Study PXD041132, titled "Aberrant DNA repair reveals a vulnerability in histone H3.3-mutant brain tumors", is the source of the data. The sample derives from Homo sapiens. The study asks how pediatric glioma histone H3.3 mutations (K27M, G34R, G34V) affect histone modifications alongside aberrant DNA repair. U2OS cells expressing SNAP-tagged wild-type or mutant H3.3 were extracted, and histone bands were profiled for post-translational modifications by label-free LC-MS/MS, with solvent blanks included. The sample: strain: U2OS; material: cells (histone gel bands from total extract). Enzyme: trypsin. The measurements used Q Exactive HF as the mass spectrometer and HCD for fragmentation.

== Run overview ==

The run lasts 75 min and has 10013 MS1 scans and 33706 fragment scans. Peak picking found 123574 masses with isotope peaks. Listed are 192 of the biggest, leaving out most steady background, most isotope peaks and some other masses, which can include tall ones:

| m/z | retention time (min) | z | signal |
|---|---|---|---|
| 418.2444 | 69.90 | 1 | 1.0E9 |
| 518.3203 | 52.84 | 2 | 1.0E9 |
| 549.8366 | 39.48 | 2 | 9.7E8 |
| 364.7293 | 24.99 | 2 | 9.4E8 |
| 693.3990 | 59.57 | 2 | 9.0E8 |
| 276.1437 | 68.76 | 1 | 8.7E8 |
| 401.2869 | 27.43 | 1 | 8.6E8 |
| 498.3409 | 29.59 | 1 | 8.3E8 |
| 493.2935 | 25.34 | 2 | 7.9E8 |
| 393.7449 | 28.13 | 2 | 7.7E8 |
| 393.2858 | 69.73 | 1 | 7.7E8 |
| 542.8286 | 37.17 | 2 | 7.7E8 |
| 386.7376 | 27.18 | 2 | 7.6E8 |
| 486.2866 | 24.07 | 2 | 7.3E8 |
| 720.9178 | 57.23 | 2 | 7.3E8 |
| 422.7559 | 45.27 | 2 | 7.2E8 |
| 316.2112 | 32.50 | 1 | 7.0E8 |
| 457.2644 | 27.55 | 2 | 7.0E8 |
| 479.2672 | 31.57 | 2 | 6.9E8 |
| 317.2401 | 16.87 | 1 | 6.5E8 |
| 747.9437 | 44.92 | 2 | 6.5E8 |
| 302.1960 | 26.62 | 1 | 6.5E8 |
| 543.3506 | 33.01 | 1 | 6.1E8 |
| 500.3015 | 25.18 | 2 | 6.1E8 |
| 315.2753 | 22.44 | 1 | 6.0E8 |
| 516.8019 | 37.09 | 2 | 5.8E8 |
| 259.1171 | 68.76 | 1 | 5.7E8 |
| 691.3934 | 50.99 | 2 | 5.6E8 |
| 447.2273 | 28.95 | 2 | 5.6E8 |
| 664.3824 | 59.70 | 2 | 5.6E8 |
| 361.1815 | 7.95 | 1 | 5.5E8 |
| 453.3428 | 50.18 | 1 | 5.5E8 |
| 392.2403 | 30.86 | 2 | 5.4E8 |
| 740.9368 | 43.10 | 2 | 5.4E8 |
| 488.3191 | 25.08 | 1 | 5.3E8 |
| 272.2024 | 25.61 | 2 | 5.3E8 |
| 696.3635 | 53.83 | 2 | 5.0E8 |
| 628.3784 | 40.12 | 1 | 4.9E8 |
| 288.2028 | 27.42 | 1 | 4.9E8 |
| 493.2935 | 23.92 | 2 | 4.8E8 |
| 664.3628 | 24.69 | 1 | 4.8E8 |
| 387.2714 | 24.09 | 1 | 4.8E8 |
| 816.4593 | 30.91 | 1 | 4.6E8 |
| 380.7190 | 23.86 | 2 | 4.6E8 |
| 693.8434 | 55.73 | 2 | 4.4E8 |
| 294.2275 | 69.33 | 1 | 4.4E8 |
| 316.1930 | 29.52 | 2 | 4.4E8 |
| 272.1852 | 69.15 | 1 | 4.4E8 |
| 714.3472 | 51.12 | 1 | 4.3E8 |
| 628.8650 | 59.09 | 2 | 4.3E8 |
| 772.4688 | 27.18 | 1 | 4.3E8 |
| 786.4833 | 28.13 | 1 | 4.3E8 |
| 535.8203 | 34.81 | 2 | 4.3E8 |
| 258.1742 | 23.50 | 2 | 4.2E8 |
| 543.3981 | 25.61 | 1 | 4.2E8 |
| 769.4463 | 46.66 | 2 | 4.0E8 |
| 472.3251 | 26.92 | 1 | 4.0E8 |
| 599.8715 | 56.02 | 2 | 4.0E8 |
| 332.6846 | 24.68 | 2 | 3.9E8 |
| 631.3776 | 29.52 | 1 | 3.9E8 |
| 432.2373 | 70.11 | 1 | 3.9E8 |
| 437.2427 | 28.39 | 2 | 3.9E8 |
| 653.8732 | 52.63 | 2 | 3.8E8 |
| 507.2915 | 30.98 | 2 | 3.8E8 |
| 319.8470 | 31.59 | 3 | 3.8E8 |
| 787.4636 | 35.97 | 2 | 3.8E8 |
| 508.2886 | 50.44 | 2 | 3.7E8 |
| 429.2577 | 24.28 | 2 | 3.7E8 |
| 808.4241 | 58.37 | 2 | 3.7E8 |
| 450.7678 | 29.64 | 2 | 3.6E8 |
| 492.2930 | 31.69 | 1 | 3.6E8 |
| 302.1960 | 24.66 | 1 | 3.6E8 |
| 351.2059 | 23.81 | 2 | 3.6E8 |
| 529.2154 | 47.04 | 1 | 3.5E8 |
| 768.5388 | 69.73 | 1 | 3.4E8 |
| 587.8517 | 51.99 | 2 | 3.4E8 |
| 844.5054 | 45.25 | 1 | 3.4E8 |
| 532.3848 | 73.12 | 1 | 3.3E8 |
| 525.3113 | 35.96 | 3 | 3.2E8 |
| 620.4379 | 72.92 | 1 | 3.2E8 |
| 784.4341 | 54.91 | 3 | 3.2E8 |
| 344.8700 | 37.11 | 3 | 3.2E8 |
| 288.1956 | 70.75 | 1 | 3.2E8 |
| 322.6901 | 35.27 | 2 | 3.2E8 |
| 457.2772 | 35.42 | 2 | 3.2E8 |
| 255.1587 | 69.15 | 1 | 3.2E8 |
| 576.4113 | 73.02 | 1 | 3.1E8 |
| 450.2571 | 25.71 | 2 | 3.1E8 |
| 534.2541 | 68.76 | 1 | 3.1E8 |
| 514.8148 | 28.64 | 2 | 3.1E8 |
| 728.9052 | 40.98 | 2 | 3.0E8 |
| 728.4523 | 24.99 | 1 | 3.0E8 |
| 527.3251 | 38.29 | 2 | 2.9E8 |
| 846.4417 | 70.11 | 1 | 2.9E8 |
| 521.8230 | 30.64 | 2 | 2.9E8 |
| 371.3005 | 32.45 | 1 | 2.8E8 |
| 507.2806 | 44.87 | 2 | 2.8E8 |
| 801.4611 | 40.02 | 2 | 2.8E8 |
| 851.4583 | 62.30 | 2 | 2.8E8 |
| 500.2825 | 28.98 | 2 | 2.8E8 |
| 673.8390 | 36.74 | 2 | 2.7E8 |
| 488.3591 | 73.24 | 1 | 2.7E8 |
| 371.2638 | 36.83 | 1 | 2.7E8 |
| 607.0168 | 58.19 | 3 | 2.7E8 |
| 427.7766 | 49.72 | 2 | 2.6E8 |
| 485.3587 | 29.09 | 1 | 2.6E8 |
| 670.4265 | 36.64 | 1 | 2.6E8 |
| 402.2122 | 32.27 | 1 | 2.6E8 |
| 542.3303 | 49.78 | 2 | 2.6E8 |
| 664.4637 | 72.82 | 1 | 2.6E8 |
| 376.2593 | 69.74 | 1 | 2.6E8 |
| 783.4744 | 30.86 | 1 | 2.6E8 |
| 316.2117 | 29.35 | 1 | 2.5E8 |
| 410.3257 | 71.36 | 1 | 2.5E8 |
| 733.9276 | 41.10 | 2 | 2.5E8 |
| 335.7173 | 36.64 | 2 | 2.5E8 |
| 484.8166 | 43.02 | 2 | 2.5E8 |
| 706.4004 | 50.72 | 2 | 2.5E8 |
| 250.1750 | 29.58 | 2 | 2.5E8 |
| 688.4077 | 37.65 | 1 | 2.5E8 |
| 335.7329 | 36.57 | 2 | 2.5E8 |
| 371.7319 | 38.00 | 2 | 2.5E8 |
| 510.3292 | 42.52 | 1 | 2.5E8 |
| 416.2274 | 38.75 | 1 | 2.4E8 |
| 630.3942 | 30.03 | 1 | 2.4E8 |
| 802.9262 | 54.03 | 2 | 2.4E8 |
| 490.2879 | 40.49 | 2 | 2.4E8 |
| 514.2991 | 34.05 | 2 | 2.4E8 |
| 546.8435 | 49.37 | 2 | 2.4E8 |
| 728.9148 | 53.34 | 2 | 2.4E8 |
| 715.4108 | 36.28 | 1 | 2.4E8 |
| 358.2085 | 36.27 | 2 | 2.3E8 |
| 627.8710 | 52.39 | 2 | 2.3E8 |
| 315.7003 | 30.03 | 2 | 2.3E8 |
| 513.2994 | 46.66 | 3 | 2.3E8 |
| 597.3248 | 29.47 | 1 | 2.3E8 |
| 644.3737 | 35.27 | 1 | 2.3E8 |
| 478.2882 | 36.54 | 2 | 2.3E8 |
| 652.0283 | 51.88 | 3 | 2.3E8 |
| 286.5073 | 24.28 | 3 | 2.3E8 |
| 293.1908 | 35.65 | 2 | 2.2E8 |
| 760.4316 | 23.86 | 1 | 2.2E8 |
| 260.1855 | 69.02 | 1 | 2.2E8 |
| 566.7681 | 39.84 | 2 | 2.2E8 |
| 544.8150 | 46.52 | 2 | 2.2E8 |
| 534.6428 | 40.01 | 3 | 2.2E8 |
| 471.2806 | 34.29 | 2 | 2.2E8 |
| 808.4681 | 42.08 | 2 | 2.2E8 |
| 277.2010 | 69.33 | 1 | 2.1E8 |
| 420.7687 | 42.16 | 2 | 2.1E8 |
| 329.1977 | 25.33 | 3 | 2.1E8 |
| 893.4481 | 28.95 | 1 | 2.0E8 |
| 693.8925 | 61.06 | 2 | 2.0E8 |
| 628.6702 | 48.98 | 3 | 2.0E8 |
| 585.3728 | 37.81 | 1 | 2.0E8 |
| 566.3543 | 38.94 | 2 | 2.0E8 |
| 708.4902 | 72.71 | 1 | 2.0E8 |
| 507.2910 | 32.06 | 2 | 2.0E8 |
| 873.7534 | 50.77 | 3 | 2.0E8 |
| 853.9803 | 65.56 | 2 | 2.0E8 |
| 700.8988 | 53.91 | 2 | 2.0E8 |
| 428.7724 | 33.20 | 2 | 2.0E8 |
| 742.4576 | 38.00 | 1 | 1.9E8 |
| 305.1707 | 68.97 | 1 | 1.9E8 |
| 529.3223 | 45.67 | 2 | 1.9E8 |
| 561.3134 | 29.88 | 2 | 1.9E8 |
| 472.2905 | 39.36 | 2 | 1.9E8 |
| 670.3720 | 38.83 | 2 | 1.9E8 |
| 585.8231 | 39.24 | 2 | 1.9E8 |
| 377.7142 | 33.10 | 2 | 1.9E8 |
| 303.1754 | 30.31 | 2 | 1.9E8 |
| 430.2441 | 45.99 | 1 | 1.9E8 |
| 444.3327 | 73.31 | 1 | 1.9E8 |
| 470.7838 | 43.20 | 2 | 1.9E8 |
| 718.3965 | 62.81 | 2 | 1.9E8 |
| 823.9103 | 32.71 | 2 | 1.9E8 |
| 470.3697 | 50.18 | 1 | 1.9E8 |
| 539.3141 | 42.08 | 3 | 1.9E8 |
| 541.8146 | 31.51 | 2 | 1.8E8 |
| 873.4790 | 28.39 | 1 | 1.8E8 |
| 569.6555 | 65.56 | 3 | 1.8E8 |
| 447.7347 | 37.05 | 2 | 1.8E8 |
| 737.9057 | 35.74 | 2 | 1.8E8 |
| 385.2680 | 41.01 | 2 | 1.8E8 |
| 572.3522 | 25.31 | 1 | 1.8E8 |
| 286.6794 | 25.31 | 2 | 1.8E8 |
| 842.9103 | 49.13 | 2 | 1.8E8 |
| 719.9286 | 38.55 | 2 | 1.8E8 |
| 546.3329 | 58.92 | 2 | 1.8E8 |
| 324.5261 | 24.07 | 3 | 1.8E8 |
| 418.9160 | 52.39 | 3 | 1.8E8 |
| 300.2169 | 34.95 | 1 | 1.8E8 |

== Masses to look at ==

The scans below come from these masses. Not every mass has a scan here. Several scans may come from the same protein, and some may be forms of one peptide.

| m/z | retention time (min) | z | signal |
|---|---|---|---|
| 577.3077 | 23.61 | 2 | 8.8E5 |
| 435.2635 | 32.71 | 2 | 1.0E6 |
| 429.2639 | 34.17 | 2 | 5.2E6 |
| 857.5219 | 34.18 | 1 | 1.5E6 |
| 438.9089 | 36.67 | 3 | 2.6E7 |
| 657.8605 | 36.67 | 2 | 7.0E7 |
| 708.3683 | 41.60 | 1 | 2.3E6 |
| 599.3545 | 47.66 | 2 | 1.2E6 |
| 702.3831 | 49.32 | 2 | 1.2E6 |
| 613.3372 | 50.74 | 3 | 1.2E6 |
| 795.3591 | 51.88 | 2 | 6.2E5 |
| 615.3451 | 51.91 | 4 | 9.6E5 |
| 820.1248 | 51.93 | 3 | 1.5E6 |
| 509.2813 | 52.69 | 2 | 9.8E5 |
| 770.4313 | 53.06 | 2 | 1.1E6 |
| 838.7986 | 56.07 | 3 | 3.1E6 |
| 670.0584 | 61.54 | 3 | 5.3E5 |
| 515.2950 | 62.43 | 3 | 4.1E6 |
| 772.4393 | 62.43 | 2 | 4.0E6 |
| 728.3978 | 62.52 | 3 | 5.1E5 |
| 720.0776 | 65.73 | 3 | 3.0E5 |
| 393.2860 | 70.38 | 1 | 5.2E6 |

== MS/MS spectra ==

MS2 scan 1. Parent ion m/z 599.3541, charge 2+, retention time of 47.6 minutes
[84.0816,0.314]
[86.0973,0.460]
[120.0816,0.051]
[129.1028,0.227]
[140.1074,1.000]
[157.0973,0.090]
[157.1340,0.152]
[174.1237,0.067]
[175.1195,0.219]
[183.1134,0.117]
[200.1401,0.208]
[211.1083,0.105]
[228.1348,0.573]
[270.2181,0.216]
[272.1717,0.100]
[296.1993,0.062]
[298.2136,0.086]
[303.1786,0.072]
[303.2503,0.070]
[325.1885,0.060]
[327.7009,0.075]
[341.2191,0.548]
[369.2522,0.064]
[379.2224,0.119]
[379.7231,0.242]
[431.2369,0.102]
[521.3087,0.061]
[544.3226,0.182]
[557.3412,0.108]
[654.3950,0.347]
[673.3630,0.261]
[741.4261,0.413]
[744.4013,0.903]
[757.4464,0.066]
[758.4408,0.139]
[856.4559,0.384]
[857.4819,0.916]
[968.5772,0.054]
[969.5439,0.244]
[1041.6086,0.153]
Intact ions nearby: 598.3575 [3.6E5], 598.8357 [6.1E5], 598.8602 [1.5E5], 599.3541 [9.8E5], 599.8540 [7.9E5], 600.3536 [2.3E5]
Peak annotations: 86.0973 = Imm-L/I, 129.1028 = a2, 157.0973 = b2, 175.1195 = y1, 270.2181 = int K[+56.0262]L-CO, 298.2136 = int K[+56.0262]L, 303.1786 = y2, 341.2191 = b3, 369.2522 = int K[+56.0262]LA, 431.2369 = y3, 521.3087 = y8++, 544.3226 = y4, 673.3630 = y5, 744.4013 = y6, 857.4819 = y7, 1041.6086 = y8
Best hit: GVK[+56.0262]LAELQQR
Confidence: 0.90
Protein: Vesicle-associated membrane protein 5 (VAMP5, O95183)

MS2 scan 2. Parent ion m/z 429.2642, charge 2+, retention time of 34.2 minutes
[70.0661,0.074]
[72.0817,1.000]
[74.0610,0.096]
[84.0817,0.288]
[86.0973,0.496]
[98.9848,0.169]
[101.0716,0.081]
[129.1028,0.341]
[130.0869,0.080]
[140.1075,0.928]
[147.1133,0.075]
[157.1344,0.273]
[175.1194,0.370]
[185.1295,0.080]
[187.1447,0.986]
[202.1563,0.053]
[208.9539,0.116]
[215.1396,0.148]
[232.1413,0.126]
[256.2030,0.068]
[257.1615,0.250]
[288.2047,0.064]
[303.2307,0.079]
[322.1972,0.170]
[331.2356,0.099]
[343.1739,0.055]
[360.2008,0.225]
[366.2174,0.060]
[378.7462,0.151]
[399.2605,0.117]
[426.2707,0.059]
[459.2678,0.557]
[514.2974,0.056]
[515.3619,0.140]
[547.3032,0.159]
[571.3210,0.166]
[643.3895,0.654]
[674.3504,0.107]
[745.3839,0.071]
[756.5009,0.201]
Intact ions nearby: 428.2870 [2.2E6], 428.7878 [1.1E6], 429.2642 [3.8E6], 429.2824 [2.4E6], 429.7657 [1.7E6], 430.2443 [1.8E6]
Peak annotations: 72.0817 = Imm-V, 74.0610 = a1, 86.0973 = Imm-L/I, 101.0716 = Imm-Q, 175.1194 = y1, 187.1447 = a2, 215.1396 = b2, 232.1413 = y2, 322.1972 = y5++, 343.1739 = y3-NH3, 360.2008 = y3, 378.7462 = y6++, 399.2605 = b3, 459.2678 = y4, 643.3895 = y5
Best hit: TLK[+56.0262]VQGR
Confidence: 0.90
Protein: Inter-alpha-trypsin inhibitor heavy chain H4 (ITIH4, Q3T052, Bos taurus), a common contaminant

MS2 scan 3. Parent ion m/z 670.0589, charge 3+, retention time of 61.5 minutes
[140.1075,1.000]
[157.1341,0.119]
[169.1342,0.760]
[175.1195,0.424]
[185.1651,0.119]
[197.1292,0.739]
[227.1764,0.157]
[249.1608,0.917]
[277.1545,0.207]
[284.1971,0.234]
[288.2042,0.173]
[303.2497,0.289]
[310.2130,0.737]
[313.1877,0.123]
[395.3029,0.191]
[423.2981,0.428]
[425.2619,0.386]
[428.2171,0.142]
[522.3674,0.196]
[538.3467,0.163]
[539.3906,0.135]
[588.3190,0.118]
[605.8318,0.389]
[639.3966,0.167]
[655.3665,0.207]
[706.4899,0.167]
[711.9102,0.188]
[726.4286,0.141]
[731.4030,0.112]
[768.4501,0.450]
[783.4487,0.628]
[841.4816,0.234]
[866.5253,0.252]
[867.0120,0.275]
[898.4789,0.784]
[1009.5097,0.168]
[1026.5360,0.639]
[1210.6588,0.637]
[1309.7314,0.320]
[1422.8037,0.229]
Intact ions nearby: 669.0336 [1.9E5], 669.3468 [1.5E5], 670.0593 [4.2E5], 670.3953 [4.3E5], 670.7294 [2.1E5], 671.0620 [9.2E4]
Peak annotations: 169.1342 = int PV-CO, 175.1195 = y1, 197.1292 = int PV, 227.1764 = int LL, 249.1608 = a2, 277.1545 = b2, 284.1971 = int VK[+56.0262], 288.2042 = y2, 310.2130 = int PVL, 313.1877 = int K[+56.0262]Q, 423.2981 = int PVLL, 425.2619 = y3, 428.2171 = int K[+56.0262]QD, 522.3674 = int PVLLV, 538.3467 = y4, 605.8318 = y10++, 639.3966 = y5, 655.3665 = y11++, 706.4899 = int PVLLVK[+56.0262], 711.9102 = y12++, 726.4286 = y6, 768.4501 = y13++, 783.4487 = y7, 898.4789 = y8, 1009.5097 = y9-NH3, 1026.5360 = y9, 1210.6588 = y10, 1309.7314 = y11, 1422.8037 = y12
Best hit: LYPVLLVK[+56.0262]QDGSTIHIR
Confidence: 0.90
Protein: Large ribosomal subunit protein mL55 (MRPL55, Q7Z7F7)

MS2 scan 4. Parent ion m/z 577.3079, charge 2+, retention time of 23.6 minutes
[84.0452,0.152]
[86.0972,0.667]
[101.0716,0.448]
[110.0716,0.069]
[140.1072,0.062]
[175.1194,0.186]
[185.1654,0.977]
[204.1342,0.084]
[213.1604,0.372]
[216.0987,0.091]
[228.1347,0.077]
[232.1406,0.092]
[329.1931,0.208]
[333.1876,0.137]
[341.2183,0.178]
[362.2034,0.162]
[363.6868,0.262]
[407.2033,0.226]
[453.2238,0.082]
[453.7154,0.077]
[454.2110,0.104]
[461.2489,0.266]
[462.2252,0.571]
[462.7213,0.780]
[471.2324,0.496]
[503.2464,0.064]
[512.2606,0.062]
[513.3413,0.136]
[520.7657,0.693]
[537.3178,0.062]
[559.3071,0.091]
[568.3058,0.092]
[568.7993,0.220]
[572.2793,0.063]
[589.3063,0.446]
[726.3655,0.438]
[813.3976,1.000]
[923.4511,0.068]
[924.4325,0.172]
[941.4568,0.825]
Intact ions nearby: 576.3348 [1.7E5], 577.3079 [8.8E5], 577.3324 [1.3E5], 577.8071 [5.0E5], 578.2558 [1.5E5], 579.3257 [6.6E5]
Peak annotations: 84.0452 = Imm-Q-NH3, 86.0972 = Imm-L/I, 101.0716 = Imm-Q, 110.0716 = Imm-H, 175.1194 = y1, 185.1654 = a2, 213.1604 = b2, 216.0987 = int QS, 228.1347 = int VQ, 232.1406 = y2, 333.1876 = y3, 341.2183 = b3, 363.6868 = y6++, 407.2033 = y7++, 453.2238 = b8-NH3++, 461.2489 = y4, 462.2252 = y8-H2O++, 462.7213 = y8-NH3++, 471.2324 = y8++, 520.7657 = y9++, 568.3058 = prec-H2O++, 568.7993 = prec-NH3++, 572.2793 = y5-NH3, 589.3063 = y5, 726.3655 = y6, 813.3976 = y7, 923.4511 = y8-H2O, 924.4325 = y8-NH3, 941.4568 = y8
Best hit: IVQSHQQTGR
Confidence: 0.99
Protein: Isoform 3 of Complement C1q tumor necrosis factor-related protein 3 (C1QTNF3, Q9BXJ4-3)

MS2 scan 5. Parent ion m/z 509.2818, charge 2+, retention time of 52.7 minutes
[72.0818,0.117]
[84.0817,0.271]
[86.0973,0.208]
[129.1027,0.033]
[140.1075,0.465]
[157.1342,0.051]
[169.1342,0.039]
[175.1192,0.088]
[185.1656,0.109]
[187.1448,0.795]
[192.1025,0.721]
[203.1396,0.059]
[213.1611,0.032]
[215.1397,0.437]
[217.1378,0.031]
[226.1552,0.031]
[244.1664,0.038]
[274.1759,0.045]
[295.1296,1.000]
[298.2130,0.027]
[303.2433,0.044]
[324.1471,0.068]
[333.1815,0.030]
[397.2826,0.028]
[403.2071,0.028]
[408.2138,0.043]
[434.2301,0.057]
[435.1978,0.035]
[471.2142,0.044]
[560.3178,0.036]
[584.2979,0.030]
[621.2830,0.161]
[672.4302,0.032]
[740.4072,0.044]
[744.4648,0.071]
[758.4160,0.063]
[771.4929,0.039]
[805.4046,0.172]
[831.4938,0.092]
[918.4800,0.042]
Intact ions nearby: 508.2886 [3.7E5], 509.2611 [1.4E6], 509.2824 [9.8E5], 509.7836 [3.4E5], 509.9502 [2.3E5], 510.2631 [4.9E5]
Peak annotations: 72.0818 = Imm-V, 86.0973 = Imm-L/I, 175.1192 = y1, 185.1656 = a2, 213.1611 = b2, 397.2826 = b3, 403.2071 = y5++, 435.1978 = y3, 621.2830 = y4, 805.4046 = y5, 918.4800 = y6
Best hit: VLK[+56.0262]WMER
Confidence: 0.75
Protein: Alanyl-tRNA editing protein Aarsd1 (AARSD1, Q9BTE6), if the peptide is right

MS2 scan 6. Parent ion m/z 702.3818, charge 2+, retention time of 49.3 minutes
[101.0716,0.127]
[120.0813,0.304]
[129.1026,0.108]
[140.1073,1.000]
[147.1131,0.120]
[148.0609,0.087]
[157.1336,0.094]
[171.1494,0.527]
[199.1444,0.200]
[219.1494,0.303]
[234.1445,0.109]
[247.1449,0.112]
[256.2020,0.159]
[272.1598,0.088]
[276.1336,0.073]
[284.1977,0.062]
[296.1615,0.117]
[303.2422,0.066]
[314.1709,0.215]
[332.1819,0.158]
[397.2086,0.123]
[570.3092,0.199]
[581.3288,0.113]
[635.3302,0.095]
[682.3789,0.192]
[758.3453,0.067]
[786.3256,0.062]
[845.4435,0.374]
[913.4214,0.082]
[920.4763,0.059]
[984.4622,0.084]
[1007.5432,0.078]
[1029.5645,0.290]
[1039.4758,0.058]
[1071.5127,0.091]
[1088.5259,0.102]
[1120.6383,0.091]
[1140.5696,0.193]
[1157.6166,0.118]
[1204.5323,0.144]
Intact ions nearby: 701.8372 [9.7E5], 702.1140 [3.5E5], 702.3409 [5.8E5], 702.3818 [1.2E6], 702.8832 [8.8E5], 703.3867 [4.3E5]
Peak annotations: 101.0716 = Imm-Q, 120.0813 = Imm-F, 129.1026 = y1-H2O, 147.1131 = y1, 219.1494 = a2, 234.1445 = y2, 247.1449 = b2, 397.2086 = y3, 570.3092 = y8-H2O++, 581.3288 = y4, 682.3789 = y5, 845.4435 = y6, 1029.5645 = y7, 1157.6166 = y8
Best hit: VFQK[+56.0262]YTK[+56.0262]YSK
Confidence: 0.90
Protein: Annexin A1 (ANXA1, P04083)

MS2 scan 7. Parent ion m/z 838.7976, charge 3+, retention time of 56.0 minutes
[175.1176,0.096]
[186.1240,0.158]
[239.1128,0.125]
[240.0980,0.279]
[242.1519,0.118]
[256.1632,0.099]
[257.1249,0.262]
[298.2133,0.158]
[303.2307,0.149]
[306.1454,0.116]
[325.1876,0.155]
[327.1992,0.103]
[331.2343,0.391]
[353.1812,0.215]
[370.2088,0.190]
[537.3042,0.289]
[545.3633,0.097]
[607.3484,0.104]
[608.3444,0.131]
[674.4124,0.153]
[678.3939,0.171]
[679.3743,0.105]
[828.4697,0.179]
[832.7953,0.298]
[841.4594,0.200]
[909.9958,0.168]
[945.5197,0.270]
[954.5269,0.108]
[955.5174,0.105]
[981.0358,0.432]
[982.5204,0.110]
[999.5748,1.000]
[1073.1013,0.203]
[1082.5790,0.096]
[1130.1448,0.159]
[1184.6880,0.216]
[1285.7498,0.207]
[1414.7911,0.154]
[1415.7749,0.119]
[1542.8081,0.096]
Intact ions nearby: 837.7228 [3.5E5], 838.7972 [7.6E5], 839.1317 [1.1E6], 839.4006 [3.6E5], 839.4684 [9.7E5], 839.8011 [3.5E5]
Peak annotations: 186.1240 = int GK, 239.1128 = b2-H2O, 240.0980 = b2-NH3, 242.1519 = int QI, 257.1249 = b2, 298.2133 = int IK[+56.0262], 306.1454 = int AAY, 331.2343 = y2, 353.1812 = b3-NH3, 370.2088 = b3, 537.3042 = b4-NH3, 545.3633 = y4, 607.3484 = b5-H2O, 608.3444 = b5-NH3, 674.4124 = y5, 678.3939 = b6-H2O, 679.3743 = b6-NH3, 828.4697 = y14++, 832.7953 = prec-H2O+++, 841.4594 = b7-H2O, 909.9958 = y15++, 945.5197 = y16++, 954.5269 = b8-H2O, 955.5174 = b8-NH3, 981.0358 = y17++, 999.5748 = y8, 1073.1013 = y18++, 1184.6880 = y10, 1285.7498 = y11, 1414.7911 = y12
Best hit: QQIK[+56.0262]AAYLQETGKPLDETLK[+56.0262]K
Confidence: 0.90
Protein: Annexin A1 (ANXA1, P04083)

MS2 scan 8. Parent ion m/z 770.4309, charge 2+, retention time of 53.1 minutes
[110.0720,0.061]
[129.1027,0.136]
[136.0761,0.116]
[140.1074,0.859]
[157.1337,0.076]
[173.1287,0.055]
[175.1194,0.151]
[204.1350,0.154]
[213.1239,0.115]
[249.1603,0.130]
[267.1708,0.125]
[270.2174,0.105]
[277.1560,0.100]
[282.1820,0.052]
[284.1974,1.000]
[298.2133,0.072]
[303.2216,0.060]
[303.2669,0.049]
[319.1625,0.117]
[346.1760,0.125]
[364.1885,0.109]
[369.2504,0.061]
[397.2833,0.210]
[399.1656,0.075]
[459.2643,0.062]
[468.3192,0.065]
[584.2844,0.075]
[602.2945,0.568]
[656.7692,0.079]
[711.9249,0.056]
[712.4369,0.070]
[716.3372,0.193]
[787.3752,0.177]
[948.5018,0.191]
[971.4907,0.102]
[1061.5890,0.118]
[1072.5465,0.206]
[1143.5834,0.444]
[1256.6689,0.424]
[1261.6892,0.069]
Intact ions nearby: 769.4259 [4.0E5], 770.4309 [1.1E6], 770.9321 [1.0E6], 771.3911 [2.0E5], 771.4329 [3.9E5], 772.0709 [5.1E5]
Peak annotations: 129.1027 = y1-H2O, 204.1350 = y2, 267.1708 = b2-NH3, 270.2174 = int K[+56.0262]I-CO, 284.1974 = b2, 298.2133 = int K[+56.0262]I, 319.1625 = y3, 369.2504 = int K[+56.0262]IA, 397.2833 = b3, 399.1656 = int PWD, 468.3192 = b4, 584.2844 = y5-H2O, 602.2945 = y5, 716.3372 = y6, 787.3752 = y7, 971.4907 = y8, 1072.5465 = y9, 1143.5834 = y10, 1256.6689 = y11
Best hit: VK[+56.0262]IATK[+56.0262]ANPWDGK
Confidence: 0.90
Protein: Aflatoxin B1 aldehyde reductase member 2 (AKR7A2, O43488)

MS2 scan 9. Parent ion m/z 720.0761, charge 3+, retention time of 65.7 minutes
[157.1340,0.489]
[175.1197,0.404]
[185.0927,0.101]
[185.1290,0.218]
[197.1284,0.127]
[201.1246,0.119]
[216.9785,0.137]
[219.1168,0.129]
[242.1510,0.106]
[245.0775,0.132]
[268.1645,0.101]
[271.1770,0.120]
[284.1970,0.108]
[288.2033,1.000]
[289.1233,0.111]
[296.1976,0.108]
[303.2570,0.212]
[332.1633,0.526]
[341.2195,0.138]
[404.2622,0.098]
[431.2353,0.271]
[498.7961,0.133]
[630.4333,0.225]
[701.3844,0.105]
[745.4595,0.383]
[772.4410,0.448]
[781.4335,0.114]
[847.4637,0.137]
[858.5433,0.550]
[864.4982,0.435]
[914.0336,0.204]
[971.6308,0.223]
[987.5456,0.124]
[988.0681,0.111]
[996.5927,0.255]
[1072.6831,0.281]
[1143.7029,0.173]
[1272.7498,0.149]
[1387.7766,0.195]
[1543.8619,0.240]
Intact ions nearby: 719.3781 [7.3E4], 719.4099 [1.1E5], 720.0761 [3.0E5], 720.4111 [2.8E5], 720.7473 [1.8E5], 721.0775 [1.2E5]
Peak annotations: 157.1340 = a2, 175.1197 = y1, 185.1290 = b2, 242.1510 = int K[+56.0262]G, 245.0775 = int DE, 268.1645 = b3-CH4SO, 284.1970 = int VK[+56.0262], 332.1633 = b3, 341.2195 = int VK[+56.0262]G, 404.2622 = y3, 431.2353 = b4, 630.4333 = y5, 745.4595 = y6, 772.4410 = y14++, 858.5433 = y7, 864.4982 = y15++, 914.0336 = y16++, 971.6308 = y8, 987.5456 = y17++, 1072.6831 = y9, 1143.7029 = y10, 1272.7498 = y11, 1387.7766 = y12, 1543.8619 = y14
Best hit: AIM[+15.9949]VK[+56.0262]GVDEATIIDILTKR
Confidence: 0.90
Protein: Annexin A1 (ANXA1, P04083)

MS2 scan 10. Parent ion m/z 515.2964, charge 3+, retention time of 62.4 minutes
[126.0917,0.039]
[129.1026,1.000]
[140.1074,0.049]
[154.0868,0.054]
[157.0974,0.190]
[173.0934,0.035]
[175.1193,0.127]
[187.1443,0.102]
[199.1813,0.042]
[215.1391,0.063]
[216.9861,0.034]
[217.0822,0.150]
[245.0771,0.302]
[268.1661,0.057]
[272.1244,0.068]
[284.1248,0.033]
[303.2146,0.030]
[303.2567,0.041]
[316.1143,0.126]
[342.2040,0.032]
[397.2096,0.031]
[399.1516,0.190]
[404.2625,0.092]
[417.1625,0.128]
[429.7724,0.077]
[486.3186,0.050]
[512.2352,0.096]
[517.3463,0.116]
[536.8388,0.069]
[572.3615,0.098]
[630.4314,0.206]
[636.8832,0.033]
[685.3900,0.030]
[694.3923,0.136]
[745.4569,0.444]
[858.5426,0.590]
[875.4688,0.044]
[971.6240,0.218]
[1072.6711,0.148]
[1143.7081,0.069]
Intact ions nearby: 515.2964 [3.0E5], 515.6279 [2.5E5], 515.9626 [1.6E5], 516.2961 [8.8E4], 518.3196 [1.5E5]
Against scan 9, this peptide measures about 614.34 Da lighter. Shared peaks include scan 9's y1, y3, y5, y6, y7, y8, y9 and y10.
Peak annotations: 129.1026 = a2, 157.0974 = b2, 173.0934 = int AT, 175.1193 = y1, 187.1443 = int TI-CO, 215.1391 = int TI, 217.0822 = int DE-CO, 245.0771 = int DE, 272.1244 = b3, 303.2146 = y2, 316.1143 = int DEA, 342.2040 = int IID, 404.2625 = y3, 417.1625 = int DEAT, 429.7724 = y7++, 486.3186 = y8++, 517.3463 = y4, 536.8388 = y9++, 572.3615 = y10++, 630.4314 = y5, 636.8832 = y11++, 685.3900 = b13++, 694.3923 = y12++, 745.4569 = y6, 858.5426 = y7, 971.6240 = y8, 1072.6711 = y9, 1143.7081 = y10
Best hit: GVDEATIIDILTKR
Confidence: 0.99
Protein: Annexin A1 (ANXA1, P04083)

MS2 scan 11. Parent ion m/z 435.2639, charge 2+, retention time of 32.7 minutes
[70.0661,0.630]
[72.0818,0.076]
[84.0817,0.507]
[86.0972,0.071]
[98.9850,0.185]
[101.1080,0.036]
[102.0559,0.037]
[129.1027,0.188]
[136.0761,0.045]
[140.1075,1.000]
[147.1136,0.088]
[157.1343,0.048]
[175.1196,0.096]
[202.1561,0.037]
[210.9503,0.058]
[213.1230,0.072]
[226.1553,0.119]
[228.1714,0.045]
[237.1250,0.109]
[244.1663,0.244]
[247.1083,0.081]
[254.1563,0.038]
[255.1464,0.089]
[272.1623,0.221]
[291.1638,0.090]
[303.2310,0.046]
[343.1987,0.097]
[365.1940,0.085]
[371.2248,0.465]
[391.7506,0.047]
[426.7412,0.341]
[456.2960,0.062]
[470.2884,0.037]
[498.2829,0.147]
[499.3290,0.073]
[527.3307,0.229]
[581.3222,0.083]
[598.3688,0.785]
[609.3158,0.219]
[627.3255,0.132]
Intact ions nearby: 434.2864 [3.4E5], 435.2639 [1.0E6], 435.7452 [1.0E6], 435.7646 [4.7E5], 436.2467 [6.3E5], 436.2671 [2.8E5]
Peak annotations: 70.0661 = Imm-P, 175.1196 = y1, 244.1663 = a2, 255.1464 = y2-NH3, 272.1623 = b2, 291.1638 = b5-NH3++, 343.1987 = b3, 391.7506 = y6++, 456.2960 = y3, 527.3307 = y4, 581.3222 = b5-NH3, 598.3688 = y5
Best hit: SK[+56.0262]AAK[+56.0262]PR
Confidence: 0.90
Protein: Core histone macro-H2A.2 (MACROH2A2, Q9P0M6)

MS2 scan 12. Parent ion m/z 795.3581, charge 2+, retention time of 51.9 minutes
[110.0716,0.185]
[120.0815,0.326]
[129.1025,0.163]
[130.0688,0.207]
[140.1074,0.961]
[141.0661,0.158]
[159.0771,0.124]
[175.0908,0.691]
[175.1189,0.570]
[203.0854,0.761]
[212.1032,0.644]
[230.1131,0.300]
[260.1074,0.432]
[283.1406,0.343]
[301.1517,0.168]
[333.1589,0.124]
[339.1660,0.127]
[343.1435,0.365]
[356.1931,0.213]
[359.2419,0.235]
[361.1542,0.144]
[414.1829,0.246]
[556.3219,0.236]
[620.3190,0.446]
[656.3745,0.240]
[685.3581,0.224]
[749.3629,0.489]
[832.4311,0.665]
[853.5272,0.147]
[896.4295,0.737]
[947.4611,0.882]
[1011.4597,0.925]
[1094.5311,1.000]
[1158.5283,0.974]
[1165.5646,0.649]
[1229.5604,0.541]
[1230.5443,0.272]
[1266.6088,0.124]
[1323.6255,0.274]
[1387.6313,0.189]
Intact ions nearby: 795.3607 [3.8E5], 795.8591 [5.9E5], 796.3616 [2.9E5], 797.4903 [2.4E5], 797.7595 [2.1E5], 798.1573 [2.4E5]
Peak annotations: 120.0815 = Imm-F, 141.0661 = int GT-H2O, 159.0771 = int GT, 175.0908 = a2, 175.1189 = y1, 203.0854 = b2, 212.1032 = int AGT-H2O, 230.1131 = int AGT, 260.1074 = b3, 301.1517 = int AGTA, 333.1589 = a4, 343.1435 = b4-H2O, 359.2419 = y2, 361.1542 = b4, 414.1829 = b5-H2O, 556.3219 = y4-CH4SO, 620.3190 = y4, 749.3629 = y5, 832.4311 = y6-CH4SO, 896.4295 = y6, 947.4611 = y7-CH4SO, 1011.4597 = y7, 1094.5311 = y8-CH4SO, 1158.5283 = y8, 1165.5646 = y9-CH4SO, 1229.5604 = y9, 1266.6088 = y10-CH4SO, 1387.6313 = y11
Best hit: MAGTAFDFENM[+15.9949]K[+56.0262]R
Confidence: 0.90
Protein: Rab GDP dissociation inhibitor alpha (GDI1, P31150)

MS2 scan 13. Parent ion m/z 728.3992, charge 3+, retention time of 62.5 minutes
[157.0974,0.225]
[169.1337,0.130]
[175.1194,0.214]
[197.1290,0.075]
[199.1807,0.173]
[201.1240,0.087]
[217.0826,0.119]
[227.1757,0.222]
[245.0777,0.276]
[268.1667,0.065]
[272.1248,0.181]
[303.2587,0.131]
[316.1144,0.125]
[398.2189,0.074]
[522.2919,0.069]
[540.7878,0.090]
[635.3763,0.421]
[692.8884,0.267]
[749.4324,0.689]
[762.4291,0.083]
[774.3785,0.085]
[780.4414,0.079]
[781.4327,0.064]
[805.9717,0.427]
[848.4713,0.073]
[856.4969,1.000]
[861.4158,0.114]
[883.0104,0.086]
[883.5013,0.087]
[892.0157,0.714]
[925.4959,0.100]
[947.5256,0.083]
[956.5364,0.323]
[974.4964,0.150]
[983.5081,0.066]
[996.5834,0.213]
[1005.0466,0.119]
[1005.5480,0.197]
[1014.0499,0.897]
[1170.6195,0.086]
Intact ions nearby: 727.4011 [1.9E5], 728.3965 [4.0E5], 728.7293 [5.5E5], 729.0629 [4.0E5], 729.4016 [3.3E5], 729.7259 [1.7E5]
Compared with scan 10, the neutral mass is about 639.31 Da heavier. Recurring here: that scan's b2, b3 and y1. Shifted by that mass, divided by the ion's charge: scan 10's b13++ to 1005.0466 (b18++ here), y7++ to 749.4324 (y12++ here), y8++ to 805.9717 (y13++ here), y9++ to 856.4969 (y14++ here), y10++ to 892.0157 (y15++ here).
Peak annotations: 157.0974 = b2, 175.1194 = y1, 199.1807 = int II-CO, 217.0826 = int DE-CO, 227.1757 = int II, 245.0777 = int DE, 272.1248 = b3, 316.1144 = int DEA, 522.2919 = y8++, 635.3763 = y10++, 692.8884 = y11++, 749.4324 = y12++, 805.9717 = y13++, 848.4713 = b15++, 856.4969 = y14++, 883.0104 = y15-H2O++, 883.5013 = y15-NH3++, 892.0157 = y15++, 925.4959 = y7-NH3, 947.5256 = y16-H2O++, 956.5364 = y16++, 1005.0466 = b18++, 1005.5480 = b18++ iso1, 1014.0499 = y17++
Best hit: GVDEATIIDILTK[+56.0262]RNNAQR
Confidence: 0.80
Protein: Annexin A1 (ANXA1, P04083), if the peptide is right

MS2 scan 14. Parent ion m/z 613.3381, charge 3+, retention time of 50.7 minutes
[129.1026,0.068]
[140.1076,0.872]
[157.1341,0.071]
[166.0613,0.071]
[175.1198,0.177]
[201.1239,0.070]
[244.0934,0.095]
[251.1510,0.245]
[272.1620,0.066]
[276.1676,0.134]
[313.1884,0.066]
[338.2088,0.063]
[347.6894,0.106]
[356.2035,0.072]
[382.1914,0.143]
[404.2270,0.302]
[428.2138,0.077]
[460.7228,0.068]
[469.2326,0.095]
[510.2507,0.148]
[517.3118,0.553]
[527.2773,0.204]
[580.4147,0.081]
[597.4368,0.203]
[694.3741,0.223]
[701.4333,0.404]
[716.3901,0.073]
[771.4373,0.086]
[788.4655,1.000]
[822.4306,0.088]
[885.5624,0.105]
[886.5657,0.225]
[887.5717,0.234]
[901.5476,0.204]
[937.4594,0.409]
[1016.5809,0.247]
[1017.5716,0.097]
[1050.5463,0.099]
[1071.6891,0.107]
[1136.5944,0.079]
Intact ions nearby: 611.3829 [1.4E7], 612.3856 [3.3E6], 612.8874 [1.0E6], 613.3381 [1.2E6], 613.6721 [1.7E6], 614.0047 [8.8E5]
Peak annotations: 175.1198 = y1, 201.1239 = int LS, 244.0934 = int QD, 251.1510 = b2, 272.1620 = int SK[+56.0262], 276.1676 = y2, 313.1884 = int QK[+56.0262], 347.6894 = b5++, 382.1914 = b3, 404.2270 = y3, 428.2138 = int K[+56.0262]QD, 460.7228 = b7-NH3++, 469.2326 = b7++, 510.2507 = b4, 517.3118 = y4, 694.3741 = b5, 701.4333 = y5, 771.4373 = y6-NH3, 788.4655 = y6, 822.4306 = b6, 901.5476 = y7, 937.4594 = b7, 1016.5809 = y8, 1050.5463 = b8
Best hit: IHMQK[+56.0262]QDLSK[+56.0262]LQTR
Confidence: 0.90
Protein: Ribosome production factor 2 homolog (RPF2, Q9H7B2)

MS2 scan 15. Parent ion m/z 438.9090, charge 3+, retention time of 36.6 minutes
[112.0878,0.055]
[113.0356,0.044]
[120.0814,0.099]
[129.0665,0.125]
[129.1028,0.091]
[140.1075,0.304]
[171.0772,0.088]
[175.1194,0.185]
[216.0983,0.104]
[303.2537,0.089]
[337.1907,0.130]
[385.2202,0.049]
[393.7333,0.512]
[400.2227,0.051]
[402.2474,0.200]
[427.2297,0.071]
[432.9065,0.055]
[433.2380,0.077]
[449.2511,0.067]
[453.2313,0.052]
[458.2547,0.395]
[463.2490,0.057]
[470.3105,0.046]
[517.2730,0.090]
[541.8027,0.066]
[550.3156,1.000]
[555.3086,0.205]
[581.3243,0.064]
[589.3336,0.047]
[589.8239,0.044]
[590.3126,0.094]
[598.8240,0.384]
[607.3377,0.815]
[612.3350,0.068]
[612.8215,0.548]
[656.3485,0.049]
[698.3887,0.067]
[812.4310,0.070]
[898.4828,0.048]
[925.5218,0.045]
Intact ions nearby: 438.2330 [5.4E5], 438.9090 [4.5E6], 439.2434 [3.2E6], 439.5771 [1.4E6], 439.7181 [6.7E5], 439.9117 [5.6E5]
Peak annotations: 112.0878 = Imm-R-NH3, 175.1194 = y1, 216.0983 = b2, 337.1907 = y5++, 385.2202 = y3-NH3, 393.7333 = y6++, 400.2227 = b3, 402.2474 = y3, 432.9065 = prec-H2O+++, 433.2380 = prec-NH3+++, 449.2511 = y7-H2O++, 458.2547 = y7++, 517.2730 = y4, 541.8027 = y8-NH3++, 550.3156 = y8++, 598.8240 = y9-NH3++, 607.3377 = y9++, 656.3485 = y5-NH3, 898.4828 = y7-NH3
Best hit: TNK[+56.0262]EIRDINR
Confidence: 0.90
Protein: Annexin A1 (ANXA1, P04083)

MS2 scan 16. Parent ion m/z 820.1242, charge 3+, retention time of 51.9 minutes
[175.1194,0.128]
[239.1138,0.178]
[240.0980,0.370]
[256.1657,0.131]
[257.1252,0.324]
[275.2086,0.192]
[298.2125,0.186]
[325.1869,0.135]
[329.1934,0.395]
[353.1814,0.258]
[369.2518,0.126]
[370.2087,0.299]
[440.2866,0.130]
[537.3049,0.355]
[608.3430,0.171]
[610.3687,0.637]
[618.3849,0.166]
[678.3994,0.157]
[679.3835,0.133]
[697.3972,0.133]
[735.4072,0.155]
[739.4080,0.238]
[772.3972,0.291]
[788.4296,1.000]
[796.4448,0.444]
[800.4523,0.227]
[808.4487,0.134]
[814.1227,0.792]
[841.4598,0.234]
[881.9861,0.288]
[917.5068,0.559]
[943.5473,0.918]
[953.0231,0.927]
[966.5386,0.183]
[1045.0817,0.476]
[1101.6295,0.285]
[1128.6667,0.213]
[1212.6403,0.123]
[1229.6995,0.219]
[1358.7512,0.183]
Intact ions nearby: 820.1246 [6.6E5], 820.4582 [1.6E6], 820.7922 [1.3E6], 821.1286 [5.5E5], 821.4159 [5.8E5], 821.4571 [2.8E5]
Relative to scan 7, this peptide measures about 56.02 Da lighter. Shared peaks include scan 7's b2 and b3. Moved by the same mass: that scan's y2 to 275.2086, y5 to 618.3849, y8 to 943.5473, y10 to 1128.6667, y12 to 1358.7512.
Peak annotations: 239.1138 = b2-H2O, 240.0980 = b2-NH3, 256.1657 = int K[+56.0262]A, 257.1252 = b2, 275.2086 = y2, 298.2125 = int IK[+56.0262], 353.1814 = b3-NH3, 369.2518 = int IK[+56.0262]A, 370.2087 = b3, 440.2866 = int IK[+56.0262]AA, 537.3049 = b4-NH3, 608.3430 = b5-NH3, 618.3849 = y5, 678.3994 = b6-H2O, 679.3835 = b6-NH3, 800.4523 = y14++, 814.1227 = prec-H2O+++, 841.4598 = b7-H2O, 881.9861 = y15++, 917.5068 = y16++, 943.5473 = y8, 953.0231 = y17++, 1045.0817 = y18++, 1101.6295 = y19++, 1128.6667 = y10, 1212.6403 = b10-NH3, 1358.7512 = y12
Best hit: QQIK[+56.0262]AAYLQETGKPLDETLKK
Confidence: 0.90
Protein: Annexin A1 (ANXA1, P04083)

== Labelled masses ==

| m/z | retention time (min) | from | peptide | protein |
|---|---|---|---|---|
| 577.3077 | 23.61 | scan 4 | IVQSHQQTGR | C1QTNF3 |
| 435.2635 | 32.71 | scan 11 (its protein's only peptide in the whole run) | SK[+56.0262]AAK[+56.0262]PR | MACROH2A2 (rests on one peptide) |
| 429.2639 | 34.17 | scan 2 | TLK[+56.0262]VQGR | ITIH4 of Bos taurus, a contaminant |
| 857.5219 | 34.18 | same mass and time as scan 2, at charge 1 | TLK[+56.0262]VQGR | ITIH4 of Bos taurus, a contaminant |
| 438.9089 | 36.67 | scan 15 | TNK[+56.0262]EIRDINR | ANXA1 |
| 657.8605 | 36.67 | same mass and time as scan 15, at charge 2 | TNK[+56.0262]EIRDINR | ANXA1 |
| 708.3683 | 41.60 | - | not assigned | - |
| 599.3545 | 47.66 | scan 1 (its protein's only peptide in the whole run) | GVK[+56.0262]LAELQQR | VAMP5 (rests on one peptide) |
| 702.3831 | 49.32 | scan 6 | VFQK[+56.0262]YTK[+56.0262]YSK | ANXA1 |
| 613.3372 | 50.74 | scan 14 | IHMQK[+56.0262]QDLSK[+56.0262]LQTR | RPF2 |
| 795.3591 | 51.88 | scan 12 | MAGTAFDFENM[+15.9949]K[+56.0262]R | GDI1 |
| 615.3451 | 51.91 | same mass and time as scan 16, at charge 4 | QQIK[+56.0262]AAYLQETGKPLDETLKK | ANXA1 |
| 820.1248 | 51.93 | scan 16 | QQIK[+56.0262]AAYLQETGKPLDETLKK | ANXA1 |
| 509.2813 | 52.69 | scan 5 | VLK[+56.0262]WMER (uncertain) | AARSD1, if the peptide is right |
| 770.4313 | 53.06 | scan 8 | VK[+56.0262]IATK[+56.0262]ANPWDGK | AKR7A2 |
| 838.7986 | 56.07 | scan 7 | QQIK[+56.0262]AAYLQETGKPLDETLK[+56.0262]K | ANXA1 |
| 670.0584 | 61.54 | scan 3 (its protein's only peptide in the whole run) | LYPVLLVK[+56.0262]QDGSTIHIR | MRPL55 (rests on one peptide) |
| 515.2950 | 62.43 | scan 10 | GVDEATIIDILTKR | ANXA1 |
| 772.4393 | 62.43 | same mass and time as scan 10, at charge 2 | GVDEATIIDILTKR | ANXA1 |
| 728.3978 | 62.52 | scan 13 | GVDEATIIDILTK[+56.0262]RNNAQR (uncertain) | ANXA1, if the peptide is right |
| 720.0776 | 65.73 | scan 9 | AIM[+15.9949]VK[+56.0262]GVDEATIIDILTKR | ANXA1 |
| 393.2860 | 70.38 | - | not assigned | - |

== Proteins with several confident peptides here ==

- Scans 6, 7, 9, 10, 15 and 16: 5 peptides of Annexin A1 (ANXA1, P04083). These scans cover residues 54-72, 78-98, 145-154 and 236-245 of its 346 residues. Scan 13 may belong here too.